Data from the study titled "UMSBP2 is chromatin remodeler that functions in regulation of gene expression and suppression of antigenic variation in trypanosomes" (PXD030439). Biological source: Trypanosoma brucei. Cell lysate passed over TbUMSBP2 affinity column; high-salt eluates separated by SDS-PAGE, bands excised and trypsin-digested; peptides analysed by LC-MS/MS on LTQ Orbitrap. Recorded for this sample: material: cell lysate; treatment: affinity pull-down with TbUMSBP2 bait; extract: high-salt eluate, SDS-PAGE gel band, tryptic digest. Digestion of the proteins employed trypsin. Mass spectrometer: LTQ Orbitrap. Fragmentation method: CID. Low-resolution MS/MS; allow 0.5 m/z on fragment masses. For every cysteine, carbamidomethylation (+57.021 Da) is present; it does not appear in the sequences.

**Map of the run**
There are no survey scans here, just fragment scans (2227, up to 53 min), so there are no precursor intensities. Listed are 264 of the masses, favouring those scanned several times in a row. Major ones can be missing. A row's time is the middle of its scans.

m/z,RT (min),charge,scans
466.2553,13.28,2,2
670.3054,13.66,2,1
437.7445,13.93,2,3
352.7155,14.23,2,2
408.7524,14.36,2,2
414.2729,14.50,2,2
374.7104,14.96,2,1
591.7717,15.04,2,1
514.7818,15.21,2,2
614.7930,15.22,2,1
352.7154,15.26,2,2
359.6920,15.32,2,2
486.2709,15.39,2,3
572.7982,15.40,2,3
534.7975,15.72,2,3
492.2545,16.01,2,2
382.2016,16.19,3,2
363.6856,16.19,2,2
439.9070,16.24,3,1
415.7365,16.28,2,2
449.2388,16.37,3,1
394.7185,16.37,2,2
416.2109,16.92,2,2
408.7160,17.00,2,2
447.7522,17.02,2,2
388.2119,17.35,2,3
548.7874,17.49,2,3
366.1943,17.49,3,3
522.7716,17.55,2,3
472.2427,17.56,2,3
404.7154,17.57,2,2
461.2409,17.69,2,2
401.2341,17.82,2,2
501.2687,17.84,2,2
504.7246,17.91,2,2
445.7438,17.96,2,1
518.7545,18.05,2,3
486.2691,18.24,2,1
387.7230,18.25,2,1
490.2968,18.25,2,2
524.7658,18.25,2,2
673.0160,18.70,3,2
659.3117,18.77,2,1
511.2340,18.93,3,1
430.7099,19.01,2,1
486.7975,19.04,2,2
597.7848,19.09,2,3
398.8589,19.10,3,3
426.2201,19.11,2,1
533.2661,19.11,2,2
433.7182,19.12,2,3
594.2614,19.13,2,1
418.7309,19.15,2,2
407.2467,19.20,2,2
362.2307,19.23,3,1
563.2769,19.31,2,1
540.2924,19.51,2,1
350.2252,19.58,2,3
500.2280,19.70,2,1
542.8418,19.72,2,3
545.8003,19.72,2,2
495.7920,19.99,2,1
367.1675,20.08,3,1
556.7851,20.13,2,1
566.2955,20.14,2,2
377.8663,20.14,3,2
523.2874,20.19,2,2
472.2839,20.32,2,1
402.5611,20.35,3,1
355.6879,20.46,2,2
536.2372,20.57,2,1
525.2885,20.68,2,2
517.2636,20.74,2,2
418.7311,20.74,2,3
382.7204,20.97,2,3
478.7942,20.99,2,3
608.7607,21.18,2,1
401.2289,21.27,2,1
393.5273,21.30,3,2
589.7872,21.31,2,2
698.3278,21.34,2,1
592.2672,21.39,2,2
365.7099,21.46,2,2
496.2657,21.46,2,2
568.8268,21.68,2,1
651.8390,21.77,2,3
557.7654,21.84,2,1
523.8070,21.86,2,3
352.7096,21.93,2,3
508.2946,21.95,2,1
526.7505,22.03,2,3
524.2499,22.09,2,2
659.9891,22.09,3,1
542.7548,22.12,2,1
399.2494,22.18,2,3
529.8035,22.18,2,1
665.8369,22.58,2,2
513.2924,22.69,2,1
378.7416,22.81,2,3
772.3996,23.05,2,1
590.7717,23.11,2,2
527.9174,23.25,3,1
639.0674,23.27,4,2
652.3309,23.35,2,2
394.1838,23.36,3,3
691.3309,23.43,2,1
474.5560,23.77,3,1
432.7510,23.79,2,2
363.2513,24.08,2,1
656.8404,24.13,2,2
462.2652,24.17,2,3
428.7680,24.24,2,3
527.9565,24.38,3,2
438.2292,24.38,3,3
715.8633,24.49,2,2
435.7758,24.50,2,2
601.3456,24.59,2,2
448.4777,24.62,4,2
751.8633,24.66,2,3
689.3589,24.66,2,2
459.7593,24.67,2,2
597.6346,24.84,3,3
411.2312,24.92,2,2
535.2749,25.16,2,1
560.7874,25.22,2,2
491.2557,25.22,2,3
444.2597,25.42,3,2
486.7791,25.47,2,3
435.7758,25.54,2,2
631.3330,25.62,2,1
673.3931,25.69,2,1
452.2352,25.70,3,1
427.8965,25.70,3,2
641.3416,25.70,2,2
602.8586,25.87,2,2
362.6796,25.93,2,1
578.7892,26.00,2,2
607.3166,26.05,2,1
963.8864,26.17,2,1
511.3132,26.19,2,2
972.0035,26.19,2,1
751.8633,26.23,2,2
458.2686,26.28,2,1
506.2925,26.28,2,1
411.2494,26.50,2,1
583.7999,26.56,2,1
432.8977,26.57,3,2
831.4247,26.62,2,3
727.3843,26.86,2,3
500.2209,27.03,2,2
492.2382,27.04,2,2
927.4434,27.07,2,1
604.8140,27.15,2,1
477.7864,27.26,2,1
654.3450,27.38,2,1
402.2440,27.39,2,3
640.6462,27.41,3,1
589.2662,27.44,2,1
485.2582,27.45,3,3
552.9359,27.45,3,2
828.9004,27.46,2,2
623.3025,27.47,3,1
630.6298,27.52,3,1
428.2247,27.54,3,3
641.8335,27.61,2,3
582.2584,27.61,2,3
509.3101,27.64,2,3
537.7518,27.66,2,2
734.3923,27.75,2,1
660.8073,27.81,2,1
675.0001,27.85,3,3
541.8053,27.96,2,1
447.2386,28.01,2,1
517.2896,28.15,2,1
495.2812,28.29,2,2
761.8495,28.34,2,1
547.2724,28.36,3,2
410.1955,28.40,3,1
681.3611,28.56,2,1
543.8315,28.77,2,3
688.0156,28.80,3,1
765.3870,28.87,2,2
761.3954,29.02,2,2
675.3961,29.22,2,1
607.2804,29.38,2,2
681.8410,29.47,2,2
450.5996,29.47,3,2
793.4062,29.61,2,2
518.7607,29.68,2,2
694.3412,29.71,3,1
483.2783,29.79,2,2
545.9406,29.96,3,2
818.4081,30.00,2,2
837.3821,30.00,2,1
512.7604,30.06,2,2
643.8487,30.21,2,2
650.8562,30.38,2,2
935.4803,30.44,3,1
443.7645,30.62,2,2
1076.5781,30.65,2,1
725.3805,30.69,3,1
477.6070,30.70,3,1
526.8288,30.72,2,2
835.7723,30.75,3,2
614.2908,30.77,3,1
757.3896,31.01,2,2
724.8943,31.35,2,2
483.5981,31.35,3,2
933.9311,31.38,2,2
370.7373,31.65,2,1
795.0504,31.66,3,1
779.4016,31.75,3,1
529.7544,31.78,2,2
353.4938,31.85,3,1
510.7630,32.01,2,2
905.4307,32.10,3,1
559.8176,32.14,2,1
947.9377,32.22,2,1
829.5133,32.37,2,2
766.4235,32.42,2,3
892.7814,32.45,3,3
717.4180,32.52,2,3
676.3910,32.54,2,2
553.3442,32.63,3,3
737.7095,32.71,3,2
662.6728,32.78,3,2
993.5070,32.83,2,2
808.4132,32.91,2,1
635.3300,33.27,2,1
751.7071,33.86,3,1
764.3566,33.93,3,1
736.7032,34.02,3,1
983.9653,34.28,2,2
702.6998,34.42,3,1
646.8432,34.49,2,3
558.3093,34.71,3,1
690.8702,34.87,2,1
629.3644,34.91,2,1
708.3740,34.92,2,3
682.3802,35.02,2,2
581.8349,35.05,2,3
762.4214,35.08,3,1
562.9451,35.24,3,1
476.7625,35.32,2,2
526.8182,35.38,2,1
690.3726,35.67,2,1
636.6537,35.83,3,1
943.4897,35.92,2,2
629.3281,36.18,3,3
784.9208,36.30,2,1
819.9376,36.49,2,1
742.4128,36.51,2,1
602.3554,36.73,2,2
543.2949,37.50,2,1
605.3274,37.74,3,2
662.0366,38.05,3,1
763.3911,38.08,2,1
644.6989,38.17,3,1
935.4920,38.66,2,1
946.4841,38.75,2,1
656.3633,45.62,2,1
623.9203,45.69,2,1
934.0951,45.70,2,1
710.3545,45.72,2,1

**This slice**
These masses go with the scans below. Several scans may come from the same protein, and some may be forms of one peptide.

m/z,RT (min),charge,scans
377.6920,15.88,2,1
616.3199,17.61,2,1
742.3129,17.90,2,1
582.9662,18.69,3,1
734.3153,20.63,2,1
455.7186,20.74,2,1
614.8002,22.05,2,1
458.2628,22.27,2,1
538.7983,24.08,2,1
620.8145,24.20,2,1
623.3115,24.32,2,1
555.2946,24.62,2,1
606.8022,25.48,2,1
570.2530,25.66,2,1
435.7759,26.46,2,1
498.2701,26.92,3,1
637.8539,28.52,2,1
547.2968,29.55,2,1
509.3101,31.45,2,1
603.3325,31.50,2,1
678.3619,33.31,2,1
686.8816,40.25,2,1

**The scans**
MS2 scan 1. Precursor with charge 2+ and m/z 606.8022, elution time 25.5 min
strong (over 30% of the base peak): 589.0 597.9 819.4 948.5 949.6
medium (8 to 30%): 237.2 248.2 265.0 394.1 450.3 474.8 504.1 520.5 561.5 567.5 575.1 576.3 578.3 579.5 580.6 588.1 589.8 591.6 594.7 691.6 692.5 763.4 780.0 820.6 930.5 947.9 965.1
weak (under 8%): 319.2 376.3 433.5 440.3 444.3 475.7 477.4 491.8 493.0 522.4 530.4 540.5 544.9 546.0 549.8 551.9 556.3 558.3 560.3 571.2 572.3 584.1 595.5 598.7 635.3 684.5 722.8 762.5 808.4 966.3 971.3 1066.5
Proposed peptides: {"TYEGALQMATK": "99%"}
Source protein: Metal binding protein (Tb11.52.0013, Q382P1)
Assigned peaks:
y2 248.2
y3 319.2
y4 450.3
y5 578.3
y6 691.6
y7 762.5
y8 819.4
y9 948.5
y9++ 474.8
y10++ 556.3
b2 265.0
b3 394.1
b5 522.4
b6 635.3
b7 763.4
b10 1066.5
y5-H2O 560.3
y9-H2O 930.5
b3-H2O 376.3
b5-H2O 504.1
a2 237.2
prec-H2O++ 597.9
y6 13C 692.5
y8 13C 820.6
y9 13C 949.6

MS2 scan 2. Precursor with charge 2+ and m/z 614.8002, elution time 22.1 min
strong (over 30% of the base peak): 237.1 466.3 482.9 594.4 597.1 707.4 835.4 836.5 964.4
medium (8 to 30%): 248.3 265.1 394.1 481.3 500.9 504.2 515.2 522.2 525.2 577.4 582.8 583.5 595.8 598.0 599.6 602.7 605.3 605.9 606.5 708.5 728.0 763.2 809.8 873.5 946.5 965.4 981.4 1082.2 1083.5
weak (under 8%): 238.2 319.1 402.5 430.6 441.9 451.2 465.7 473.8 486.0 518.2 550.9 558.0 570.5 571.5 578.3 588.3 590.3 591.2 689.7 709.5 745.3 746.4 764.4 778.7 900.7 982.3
Relative to scan 1, the neutral mass is about 16.00 Da heavier. Shared peaks include that scan's b2, b3, b5, b7, y2 and y3. Shifted by that mass: that scan's y4 to 466.3, y5 to 594.4, y6 to 707.4, y8 to 835.4, y9 to 964.4.
Proposed peptides: {"TYEGALQM(ox)ATK": "99%"}
Source protein: Metal binding protein (Tb11.52.0013, Q382P1)
Assigned peaks:
y2 248.3
y3 319.1
y4 466.3
y5 594.4
y6 707.4
y8 835.4
y9 964.4
y9++ 482.9
b2 265.1
b3 394.1
b4 451.2
b5 522.2
b7 763.2
b9 981.4
b5-H2O 504.2
b7-H2O 745.3
b7-NH3 746.4
a2 237.1
prec-H2O++ 605.9
y6 13C 708.5
b7 13C 764.4
y8 13C 836.5
y9 13C 965.4
b9 13C 982.3

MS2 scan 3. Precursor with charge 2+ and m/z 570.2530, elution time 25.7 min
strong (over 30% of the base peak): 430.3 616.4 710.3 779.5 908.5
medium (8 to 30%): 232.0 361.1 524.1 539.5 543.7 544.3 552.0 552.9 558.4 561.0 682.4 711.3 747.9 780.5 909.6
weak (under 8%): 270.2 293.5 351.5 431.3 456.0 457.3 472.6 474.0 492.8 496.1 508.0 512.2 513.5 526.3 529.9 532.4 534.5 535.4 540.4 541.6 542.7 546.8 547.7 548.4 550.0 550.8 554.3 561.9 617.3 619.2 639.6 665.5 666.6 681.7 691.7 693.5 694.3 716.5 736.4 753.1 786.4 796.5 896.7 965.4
Proposed peptides: {"ACEYWPTGR": "99%"}
Source protein: Arginine kinase (Tb09.160.4560, Q38EV2)
Assigned peaks:
y4 430.3
y5 616.4
y6 779.5
y7 908.5
b3 361.1
b4 524.1
b5 710.3
b8 965.4
b2 or y2 232.0
y4 13C 431.3
y5 13C 617.3
b5 13C 711.3
y6 13C 780.5
y7 13C 909.6

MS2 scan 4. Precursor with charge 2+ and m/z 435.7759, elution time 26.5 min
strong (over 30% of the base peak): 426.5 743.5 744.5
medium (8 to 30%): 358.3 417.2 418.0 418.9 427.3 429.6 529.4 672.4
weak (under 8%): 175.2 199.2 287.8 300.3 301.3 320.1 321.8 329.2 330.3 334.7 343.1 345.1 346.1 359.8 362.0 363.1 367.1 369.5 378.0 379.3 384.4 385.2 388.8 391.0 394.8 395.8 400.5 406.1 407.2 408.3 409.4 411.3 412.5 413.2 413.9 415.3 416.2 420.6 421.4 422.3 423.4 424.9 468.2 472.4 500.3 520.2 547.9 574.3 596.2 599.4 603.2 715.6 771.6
Proposed peptides: unknown

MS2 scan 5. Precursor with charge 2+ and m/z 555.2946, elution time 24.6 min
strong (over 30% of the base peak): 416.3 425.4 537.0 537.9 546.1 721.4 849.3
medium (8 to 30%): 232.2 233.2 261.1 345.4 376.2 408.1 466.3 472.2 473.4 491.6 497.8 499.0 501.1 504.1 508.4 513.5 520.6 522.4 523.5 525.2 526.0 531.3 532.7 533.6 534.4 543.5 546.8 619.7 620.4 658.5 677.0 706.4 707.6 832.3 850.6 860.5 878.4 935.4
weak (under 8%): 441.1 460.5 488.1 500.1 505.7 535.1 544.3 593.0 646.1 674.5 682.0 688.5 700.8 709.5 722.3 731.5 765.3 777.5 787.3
Proposed peptides: {"LFQTM(ox)QLGR": "99%"}
Source protein: Oxidoreductase, putative (Tb09.160.5260, Q38EM5)
Assigned peaks:
y2 232.2
y3 345.4
y4 473.4
y5 620.4
y6 721.4
y7 849.3
y7++ 425.4
y8++ 499.0
b2 261.1
b6 765.3
b7 878.4
b8 935.4
b7-H2O 860.5
prec-H2O++ 546.1
y6 13C 722.3

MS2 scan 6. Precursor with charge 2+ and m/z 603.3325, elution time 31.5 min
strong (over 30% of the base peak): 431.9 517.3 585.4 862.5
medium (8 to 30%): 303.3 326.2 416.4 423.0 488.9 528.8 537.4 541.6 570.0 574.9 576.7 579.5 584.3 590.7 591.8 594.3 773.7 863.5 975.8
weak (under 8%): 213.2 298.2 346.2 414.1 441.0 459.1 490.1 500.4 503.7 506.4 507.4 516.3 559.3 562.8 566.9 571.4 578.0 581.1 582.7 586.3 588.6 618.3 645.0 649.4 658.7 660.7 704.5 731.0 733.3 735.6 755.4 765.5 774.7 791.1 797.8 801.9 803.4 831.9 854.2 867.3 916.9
Proposed peptides: {"ETLPFTTLQR": "99%"}
Source protein: Homocysteine S-methyltransferase, putative (TB927.1.1270, Q4GZ92)
Assigned peaks:
y2 303.3
y3 416.4
y4 517.3
y5 618.3
y6 765.5
y7 862.5
y7++ 431.9
y8 975.8
y4-NH3 500.4
b2-H2O 213.2
b3-H2O 326.2
y7-H2O++ or b4-H2O 423.0
prec-H2O++ 594.3
y7 13C 863.5

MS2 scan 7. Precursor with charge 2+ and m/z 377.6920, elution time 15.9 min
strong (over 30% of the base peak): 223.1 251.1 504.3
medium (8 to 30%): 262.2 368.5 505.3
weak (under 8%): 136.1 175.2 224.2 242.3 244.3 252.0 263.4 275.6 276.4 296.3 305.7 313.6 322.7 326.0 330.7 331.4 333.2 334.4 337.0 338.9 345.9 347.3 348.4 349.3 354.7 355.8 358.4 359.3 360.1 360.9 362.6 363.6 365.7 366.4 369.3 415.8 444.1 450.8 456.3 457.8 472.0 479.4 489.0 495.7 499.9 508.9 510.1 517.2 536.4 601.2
Proposed peptides: {"YSAANTK": "60%", "anything else": "40%"}
Source protein: Prokaryotic-type class I peptide chain release factors domain-containing protein (Tb06.30P15.550, Q586G6), if the peptide is right
Assigned peaks:
y5 504.3
b2 251.1
a2 223.1
prec-H2O++ 368.5
y5 13C 505.3

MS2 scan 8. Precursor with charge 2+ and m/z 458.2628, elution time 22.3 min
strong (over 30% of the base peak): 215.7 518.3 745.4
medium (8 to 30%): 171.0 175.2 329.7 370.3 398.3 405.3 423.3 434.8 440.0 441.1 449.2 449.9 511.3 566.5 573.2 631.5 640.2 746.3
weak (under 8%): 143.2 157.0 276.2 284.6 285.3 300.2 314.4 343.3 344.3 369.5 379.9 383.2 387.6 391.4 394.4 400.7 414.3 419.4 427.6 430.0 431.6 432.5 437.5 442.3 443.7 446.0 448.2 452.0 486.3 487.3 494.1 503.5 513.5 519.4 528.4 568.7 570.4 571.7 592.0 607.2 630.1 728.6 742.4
Proposed peptides: {"AVNIIEEK": "99%"}
Source protein: a variant or close relative of Arginine kinase (Tb09.160.4560, Q38EV2)
Assigned peaks:
y2 276.2
y3 405.3
y4 518.3
y5 631.5
y6 745.4
b2 171.0
b3 285.3
b4 398.3
b5 511.3
b6 640.2
a2 143.2
a4 370.3
prec-H2O++ 449.2
y4 13C 519.4
y6 13C 746.3

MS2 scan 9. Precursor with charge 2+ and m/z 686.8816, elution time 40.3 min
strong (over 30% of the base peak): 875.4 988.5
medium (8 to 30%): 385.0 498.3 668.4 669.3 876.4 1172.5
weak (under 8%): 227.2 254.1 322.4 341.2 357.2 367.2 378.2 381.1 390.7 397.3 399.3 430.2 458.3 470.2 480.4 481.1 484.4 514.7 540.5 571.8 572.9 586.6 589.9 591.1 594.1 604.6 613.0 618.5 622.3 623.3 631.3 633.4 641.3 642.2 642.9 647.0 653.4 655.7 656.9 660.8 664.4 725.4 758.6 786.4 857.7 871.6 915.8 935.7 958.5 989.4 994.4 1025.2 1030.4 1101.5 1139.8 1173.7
Proposed peptides: {"VTAIIPFFSYSK": "99%"}
Source protein: ribose-phosphate diphosphokinase (Tb05.26K5.180, Q57ZX2)
Assigned peaks:
y7 875.4
y8 988.5
y9 1101.5
y10 1172.5
b4 385.0
b5 498.3
b3-H2O 254.1
b4-H2O 367.2
b5-H2O 480.4
b8-H2O 871.6
a4 357.2
a5 470.2
y7 13C 876.4
y8 13C 989.4

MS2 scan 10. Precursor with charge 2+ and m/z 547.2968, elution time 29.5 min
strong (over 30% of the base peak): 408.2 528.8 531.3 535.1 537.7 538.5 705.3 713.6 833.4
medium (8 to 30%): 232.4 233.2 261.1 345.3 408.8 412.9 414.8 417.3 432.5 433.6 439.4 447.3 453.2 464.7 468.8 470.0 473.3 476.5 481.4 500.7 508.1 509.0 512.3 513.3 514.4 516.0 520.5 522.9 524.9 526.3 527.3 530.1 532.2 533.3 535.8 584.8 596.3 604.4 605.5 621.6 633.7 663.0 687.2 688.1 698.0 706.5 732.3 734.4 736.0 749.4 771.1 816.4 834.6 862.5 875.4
Against scan 5, the neutral mass is about 16.00 Da lighter. Shared peaks include that scan's b2, y3 and y4. Moved by the same mass: that scan's b6 to 749.4, b7 to 862.5, y5 to 604.4, y6 to 705.3, y7 to 833.4.
Proposed peptides: {"LFQTMQLGR": "99%"}
Source protein: Oxidoreductase, putative (Tb09.160.5260, Q38EM5)
Assigned peaks:
y3 345.3
y4 473.3
y5 604.4
y6 705.3
y7 833.4
b2 261.1
b6 749.4
b7 862.5
y7-NH3 816.4
a2 233.2
prec-H2O++ 538.5
y5 13C 605.5
y6 13C 706.5
y7 13C 834.6

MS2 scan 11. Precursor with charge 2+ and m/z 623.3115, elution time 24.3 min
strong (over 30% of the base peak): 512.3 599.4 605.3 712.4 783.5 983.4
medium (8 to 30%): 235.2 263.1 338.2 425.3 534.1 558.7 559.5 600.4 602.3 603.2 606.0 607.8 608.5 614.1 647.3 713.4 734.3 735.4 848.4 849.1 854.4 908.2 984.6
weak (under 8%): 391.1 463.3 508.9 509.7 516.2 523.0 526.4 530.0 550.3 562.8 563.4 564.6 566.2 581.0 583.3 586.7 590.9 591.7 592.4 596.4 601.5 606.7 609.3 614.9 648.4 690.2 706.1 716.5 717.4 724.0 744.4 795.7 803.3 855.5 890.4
Proposed peptides: {"YVEAALSSSYR": "99%"}
Source protein: Metal binding protein (Tb11.52.0013, Q382P1)
Assigned peaks:
y2 338.2
y3 425.3
y4 512.3
y5 599.4
y6 712.4
y7 783.5
y8 854.4
y9 983.4
b2 263.1
b4 463.3
b5 534.1
b6 647.3
b7 734.3
b9 908.2
b5-H2O 516.2
b7-H2O 716.5
b8-H2O 803.3
b9-H2O 890.4
a2 235.2
prec-H2O++ 614.1
y5 13C 600.4
b6 13C 648.4
y6 13C 713.4
y8 13C 855.5
y9 13C 984.6

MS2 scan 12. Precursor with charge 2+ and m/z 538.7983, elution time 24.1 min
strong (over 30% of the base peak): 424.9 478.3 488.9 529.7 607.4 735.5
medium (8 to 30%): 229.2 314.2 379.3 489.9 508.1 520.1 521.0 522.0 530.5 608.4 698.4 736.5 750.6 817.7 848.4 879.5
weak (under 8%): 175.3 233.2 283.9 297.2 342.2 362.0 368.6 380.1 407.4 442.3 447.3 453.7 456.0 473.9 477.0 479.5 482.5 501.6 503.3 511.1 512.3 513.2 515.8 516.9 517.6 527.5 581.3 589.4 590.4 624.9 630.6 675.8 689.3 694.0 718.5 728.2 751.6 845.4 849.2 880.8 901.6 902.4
Proposed peptides: {"GGNLKEVFGR": "99%"}
Source protein: Arginine kinase (Tb09.160.4560, Q38EV2)
Assigned peaks:
y1 175.3
y3 379.3
y4 478.3
y5 607.4
y6 735.5
y7++ 424.9
b3 229.2
b4 342.2
b7 698.4
b8 845.4
y5-H2O 589.4
y6-NH3 718.5
b6-H2O 581.3
a4 314.2
a5 442.3
prec-H2O++ 529.7
y3 13C 380.1
y4 13C 479.5
y5 13C 608.4
y6 13C 736.5

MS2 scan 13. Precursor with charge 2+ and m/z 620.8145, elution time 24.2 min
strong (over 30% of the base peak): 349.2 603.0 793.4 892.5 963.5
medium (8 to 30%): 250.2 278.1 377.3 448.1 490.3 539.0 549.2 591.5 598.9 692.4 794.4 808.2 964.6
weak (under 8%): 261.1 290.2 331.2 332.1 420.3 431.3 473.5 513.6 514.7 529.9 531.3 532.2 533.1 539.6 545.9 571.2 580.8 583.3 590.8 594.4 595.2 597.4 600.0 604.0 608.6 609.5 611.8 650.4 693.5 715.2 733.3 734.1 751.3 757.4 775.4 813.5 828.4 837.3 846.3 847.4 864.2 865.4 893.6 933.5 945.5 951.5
Proposed peptides: {"NYAVTTTLSDR": "99%"}
Source protein: Metal binding protein (Tb11.52.0013, Q382P1)
Assigned peaks:
y2 290.2
y3 377.3
y4 490.3
y5 591.5
y6 692.4
y7 793.4
y8 892.5
y9 963.5
b2 278.1
b3 349.2
b4 448.1
b5 549.2
b6 650.4
b7 751.3
b9 951.5
y7-H2O 775.4
y9-H2O 945.5
b2-NH3 261.1
b3-H2O 331.2
b3-NH3 332.1
b4-NH3 431.3
b5-H2O 531.3
b7-H2O 733.3
b9-H2O 933.5
a2 250.2
a4 420.3
y6 13C 693.5
y7 13C 794.4
y8 13C 893.6
y9 13C 964.6

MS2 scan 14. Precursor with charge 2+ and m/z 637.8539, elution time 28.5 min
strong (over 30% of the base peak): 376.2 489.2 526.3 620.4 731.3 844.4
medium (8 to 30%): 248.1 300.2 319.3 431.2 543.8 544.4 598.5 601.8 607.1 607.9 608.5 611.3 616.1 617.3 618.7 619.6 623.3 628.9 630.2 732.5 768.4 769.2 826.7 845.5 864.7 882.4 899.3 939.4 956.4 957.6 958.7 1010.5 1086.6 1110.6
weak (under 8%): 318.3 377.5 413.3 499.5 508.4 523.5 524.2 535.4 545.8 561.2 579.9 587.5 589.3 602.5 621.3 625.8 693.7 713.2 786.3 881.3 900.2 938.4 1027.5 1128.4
Proposed peptides: {"TSELLNQLGATK": "99%"}
Source protein: ribose-phosphate diphosphokinase (Tb05.26K5.180, Q57ZX2)
Assigned peaks:
y2 248.1
y3 319.3
y4 376.2
y5 489.2
y6 617.3
y7 731.3
y8 844.4
y9 957.6
y10 1086.6
y10++ 543.8
y11++ 587.5
b3 318.3
b4 431.2
b5 544.4
b7 786.3
b8 899.3
b9 956.4
b10 1027.5
b11 1128.4
y7-H2O 713.2
b4-H2O 413.3
b5-H2O 526.3
b7-H2O 768.4
b7-NH3 769.2
b8-H2O 881.3
b8-NH3 882.4
b9-H2O 938.4
b10-NH3 1010.5
b11-H2O 1110.6
b3-H2O or y6-H2O++ 300.2
b9-NH3 or y9-H2O 939.4
prec-H2O++ 628.9
y8 13C 845.5
b8 13C 900.2
y9 13C 958.7

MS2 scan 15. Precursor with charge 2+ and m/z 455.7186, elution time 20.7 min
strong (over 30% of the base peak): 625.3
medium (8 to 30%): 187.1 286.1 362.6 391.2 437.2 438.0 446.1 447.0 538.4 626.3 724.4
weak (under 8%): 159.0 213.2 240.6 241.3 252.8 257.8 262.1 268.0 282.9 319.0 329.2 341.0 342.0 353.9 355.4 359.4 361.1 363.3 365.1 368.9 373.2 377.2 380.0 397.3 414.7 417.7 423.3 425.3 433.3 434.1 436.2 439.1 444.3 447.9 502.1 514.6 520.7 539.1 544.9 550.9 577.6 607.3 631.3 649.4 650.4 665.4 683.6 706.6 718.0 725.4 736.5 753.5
Proposed peptides: {"DAVSFESR": "99%"}
Source protein: Metal binding protein (Tb11.52.0013, Q382P1)
Assigned peaks:
y2 262.1
y3 391.2
y4 538.4
y5 625.3
y6 724.4
y6++ 362.6
b2 187.1
b3 286.1
b6 649.4
y5-H2O 607.3
b3-H2O 268.0
a2 159.0
prec-H2O++ 447.0
y5 13C 626.3
y6 13C 725.4

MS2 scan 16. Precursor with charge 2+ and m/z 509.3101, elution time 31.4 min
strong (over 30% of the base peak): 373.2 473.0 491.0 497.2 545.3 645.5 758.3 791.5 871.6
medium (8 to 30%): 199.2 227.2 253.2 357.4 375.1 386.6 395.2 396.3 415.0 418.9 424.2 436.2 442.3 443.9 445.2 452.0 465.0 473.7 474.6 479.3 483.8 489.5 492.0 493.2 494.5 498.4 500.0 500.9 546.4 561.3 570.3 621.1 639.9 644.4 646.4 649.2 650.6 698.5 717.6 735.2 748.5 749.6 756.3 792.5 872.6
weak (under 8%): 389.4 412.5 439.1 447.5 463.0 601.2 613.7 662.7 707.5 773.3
Proposed peptides: {"ILFVPVSSR": "70%", "anything else": "30%"}
Source protein: Pab1p-dependent poly(A) ribonuclease subunit, putative (Tb11.01.5540, Q382E0), if the peptide is right
Assigned peaks:
y5 545.3
y6 644.4
y7 791.5
b2 227.2
b5 570.3
b7 756.3
y7-H2O 773.3
a2 199.2
y5 13C 546.4
y7 13C 792.5

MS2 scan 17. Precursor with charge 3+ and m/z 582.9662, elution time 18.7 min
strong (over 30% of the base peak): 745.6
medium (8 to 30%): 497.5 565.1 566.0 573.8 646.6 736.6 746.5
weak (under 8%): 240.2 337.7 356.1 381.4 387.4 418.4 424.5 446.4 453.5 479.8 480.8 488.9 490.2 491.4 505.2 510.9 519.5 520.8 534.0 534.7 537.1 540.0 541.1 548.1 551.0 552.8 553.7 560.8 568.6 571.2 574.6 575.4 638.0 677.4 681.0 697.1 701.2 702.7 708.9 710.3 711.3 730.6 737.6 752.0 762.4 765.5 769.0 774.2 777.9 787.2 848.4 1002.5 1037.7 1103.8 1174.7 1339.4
Proposed peptides: {"(ac)-SKPTVSEEHHADVIR": "98%"}
Source protein: ribose-phosphate diphosphokinase (Tb05.26K5.180, Q57ZX2)
Assigned peaks:
y3 387.4
y6 710.3
y7++ 424.5
y11++ 646.6
y12++ 697.1
y13++ 745.6
y13+++ 497.5
b12++ 681.0
b13++ 730.6
b14++ 787.2
y13-H2O++ 736.6
b2-H2O 240.2
y6 13C 711.3

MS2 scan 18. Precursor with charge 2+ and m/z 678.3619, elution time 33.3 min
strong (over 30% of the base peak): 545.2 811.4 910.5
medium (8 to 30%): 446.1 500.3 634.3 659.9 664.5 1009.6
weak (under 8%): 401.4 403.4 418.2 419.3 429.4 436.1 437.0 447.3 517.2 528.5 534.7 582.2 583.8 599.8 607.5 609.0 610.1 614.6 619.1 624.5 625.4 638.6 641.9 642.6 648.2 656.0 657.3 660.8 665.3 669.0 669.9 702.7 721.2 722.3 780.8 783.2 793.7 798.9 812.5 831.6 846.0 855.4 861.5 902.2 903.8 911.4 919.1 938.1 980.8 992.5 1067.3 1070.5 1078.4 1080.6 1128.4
Proposed peptides: {"GAFAVVPYNYVR": "99%"}
Source protein: Oxidoreductase, putative (Tb09.160.5260, Q38EM5)
Assigned peaks:
y6 811.4
y7 910.5
y8 1009.6
y9 1080.6
b5 446.1
b6 545.2
y8-NH3 992.5
a5 418.2
b5 13C 447.3
y6 13C 812.5
y7 13C 911.4

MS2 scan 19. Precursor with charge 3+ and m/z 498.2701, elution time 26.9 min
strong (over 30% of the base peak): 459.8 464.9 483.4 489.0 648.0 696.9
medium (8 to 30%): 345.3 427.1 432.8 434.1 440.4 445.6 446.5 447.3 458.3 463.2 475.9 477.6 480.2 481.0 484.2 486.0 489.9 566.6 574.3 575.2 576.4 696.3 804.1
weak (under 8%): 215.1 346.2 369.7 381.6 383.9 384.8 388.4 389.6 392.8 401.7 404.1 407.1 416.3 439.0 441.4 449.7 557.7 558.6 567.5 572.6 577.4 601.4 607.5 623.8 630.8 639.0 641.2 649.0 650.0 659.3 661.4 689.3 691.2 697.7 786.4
Proposed peptides: {"TPYEAELIETAKK": "99%"}
Source protein: Fructose-bisphosphate aldolase, glycosomal (ALD, P07752)
Assigned peaks:
y5 576.4
y6 689.3
y6++ 345.3
y10++ 566.6
y11++ 648.0
y12++ 696.3
y12+++ 464.9
b6 691.2
b10++ 574.3
a4 463.2
y5 13C 577.4

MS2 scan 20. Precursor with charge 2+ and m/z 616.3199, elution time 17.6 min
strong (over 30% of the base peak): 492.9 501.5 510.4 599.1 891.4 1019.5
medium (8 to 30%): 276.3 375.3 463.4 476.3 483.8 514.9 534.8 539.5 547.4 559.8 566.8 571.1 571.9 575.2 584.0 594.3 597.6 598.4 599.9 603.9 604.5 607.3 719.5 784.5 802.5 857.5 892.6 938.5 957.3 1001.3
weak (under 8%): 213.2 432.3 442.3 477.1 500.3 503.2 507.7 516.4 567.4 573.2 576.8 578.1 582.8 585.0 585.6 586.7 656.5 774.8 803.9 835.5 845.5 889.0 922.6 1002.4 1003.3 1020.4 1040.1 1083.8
Proposed peptides: {"LVQGDDGATVTR": "99%"}
Source protein: Nucleosome assembly protein, putative (Tb10.61.1330, Q387Z3)
Assigned peaks:
y2 276.3
y3 375.3
y4 476.3
y5 547.4
y6 604.5
y7 719.5
y9 891.4
y10 1019.5
y10++ 510.4
y11++ 559.8
b2 213.2
b9 857.5
y10-H2O++ 501.5
b10-H2O 938.5
prec-H2O++ 607.3
y9 13C 892.6
y10 13C 1020.4

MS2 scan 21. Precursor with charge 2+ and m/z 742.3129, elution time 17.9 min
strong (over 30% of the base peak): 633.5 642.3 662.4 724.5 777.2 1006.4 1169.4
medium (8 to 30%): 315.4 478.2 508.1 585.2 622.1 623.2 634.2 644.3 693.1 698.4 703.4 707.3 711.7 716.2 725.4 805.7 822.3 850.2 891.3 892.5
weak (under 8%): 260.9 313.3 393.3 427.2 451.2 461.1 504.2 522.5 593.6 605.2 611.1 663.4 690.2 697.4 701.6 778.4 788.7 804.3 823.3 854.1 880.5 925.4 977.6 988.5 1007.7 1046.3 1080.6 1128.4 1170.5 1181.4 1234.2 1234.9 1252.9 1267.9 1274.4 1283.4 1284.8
Proposed peptides: {"TVNYDNDPDM(ox)AGR": "99%"}
Source protein: Glucose transporter 2A (THT2A, Q06222) (or a close relative)
Assigned peaks:
y6 662.4
y7 777.2
y8 891.3
y9 1006.4
y10 1169.4
y10++ 585.2
y11 1283.4
y11++ 642.3
b3 315.4
b4 478.2
b6 707.3
b7 822.3
b10 1181.4
y6-H2O 644.3
y9-H2O 988.5
y11-H2O++ 633.5
b4-NH3 461.1
b6-NH3 690.2
b7-H2O 804.3
y6 13C 663.4
b7 13C 823.3
y8 13C 892.5
y10 13C 1170.5

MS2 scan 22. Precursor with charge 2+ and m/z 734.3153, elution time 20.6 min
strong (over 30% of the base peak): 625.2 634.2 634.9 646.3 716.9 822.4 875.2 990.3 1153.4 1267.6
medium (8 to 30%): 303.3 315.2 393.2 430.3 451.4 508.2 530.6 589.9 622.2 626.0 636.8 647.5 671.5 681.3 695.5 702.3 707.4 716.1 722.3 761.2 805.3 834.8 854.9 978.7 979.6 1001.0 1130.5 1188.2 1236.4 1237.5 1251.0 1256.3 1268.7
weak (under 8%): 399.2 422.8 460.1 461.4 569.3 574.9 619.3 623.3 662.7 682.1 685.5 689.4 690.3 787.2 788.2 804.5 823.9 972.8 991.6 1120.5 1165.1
Compared with scan 21, the neutral mass is about 16.00 Da lighter. Shared peaks include that scan's b3, b6 and b7. Moved by the same mass: scan 21's y6 to 646.3, y7 to 761.2, y8 to 875.2, y9 to 990.3, y10 to 1153.4.
Proposed peptides: {"TVNYDNDPDMAGR": "99%"}
Source protein: Glucose transporter 2A (THT2A, Q06222) (or a close relative)
Assigned peaks:
y3 303.3
y6 646.3
y7 761.2
y8 875.2
y9 990.3
y10 1153.4
y11 1267.6
y11++ 634.2
b3 315.2
b6 707.4
b7 822.4
b11 1236.4
b4-H2O 460.1
b4-NH3 461.4
b6-H2O 689.4
b7-H2O 804.5
b7-NH3 805.3
y6 13C 647.5
y11 13C 1268.7

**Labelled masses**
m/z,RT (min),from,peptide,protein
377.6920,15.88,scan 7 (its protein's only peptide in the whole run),YSAANTK (uncertain),"Tb06.30P15.550, if the peptide is right (rests on one peptide)"
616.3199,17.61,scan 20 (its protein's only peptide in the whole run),LVQGDDGATVTR,"Nucleosome assembly protein, putative (Q387Z3) (rests on one peptide)"
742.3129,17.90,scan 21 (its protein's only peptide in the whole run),TVNYDNDPDM(ox)AGR,THT2A (or a close relative) (rests on one peptide)
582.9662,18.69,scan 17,(ac)-SKPTVSEEHHADVIR,Tb05.26K5.180
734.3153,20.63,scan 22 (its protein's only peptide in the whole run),TVNYDNDPDMAGR,THT2A (or a close relative) (rests on one peptide)
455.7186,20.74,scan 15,DAVSFESR,Metal binding protein (Q382P1)
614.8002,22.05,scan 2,TYEGALQM(ox)ATK,Metal binding protein (Q382P1)
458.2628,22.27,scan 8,AVNIIEEK,a variant or close relative of Arginine kinase (Q38EV2)
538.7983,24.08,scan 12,GGNLKEVFGR,Arginine kinase (Q38EV2)
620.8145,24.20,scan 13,NYAVTTTLSDR,Metal binding protein (Q382P1)
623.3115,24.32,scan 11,YVEAALSSSYR,Metal binding protein (Q382P1)
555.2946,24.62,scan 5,LFQTM(ox)QLGR,"Oxidoreductase, putative (Q38EM5)"
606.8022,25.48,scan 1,TYEGALQMATK,Metal binding protein (Q382P1)
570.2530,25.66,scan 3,ACEYWPTGR,Arginine kinase (Q38EV2)
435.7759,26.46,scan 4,not assigned,-
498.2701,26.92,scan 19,TPYEAELIETAKK,ALD
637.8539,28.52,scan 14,TSELLNQLGATK,Tb05.26K5.180
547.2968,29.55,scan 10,LFQTMQLGR,"Oxidoreductase, putative (Q38EM5)"
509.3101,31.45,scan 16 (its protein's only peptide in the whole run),ILFVPVSSR (uncertain),"Pab1p-dependent poly(A) ribonuclease subunit, putative (Q382E0), if the peptide is right (rests on one peptide)"
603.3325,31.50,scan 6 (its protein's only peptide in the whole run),ETLPFTTLQR,"Homocysteine S-methyltransferase, putative (Q4GZ92) (rests on one peptide)"
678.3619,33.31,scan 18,GAFAVVPYNYVR,"Oxidoreductase, putative (Q38EM5)"
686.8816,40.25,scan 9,VTAIIPFFSYSK,Tb05.26K5.180

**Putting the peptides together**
- Scans 1, 2, 11, 13 and 15: 4 peptides of Metal binding protein (Tb11.52.0013, Q382P1). These scans cover residues 132-142, 212-222, 336-343 and 379-389 of its 394 residues.
- Scans 3, 8 and 12: 3 peptides of Arginine kinase (Tb09.160.4560, Q38EV2) or of its close relatives.
- Scans 5, 10 and 18: 2 peptides of Oxidoreductase, putative (Tb09.160.5260, Q38EM5). These scans cover residues 191-199 and 213-224 of its 445 residues.
- Scans 9, 14 and 17: 3 peptides of ribose-phosphate diphosphokinase (Tb05.26K5.180, Q57ZX2). These scans cover residues 2-16, 140-151 and 289-300 of its 386 residues.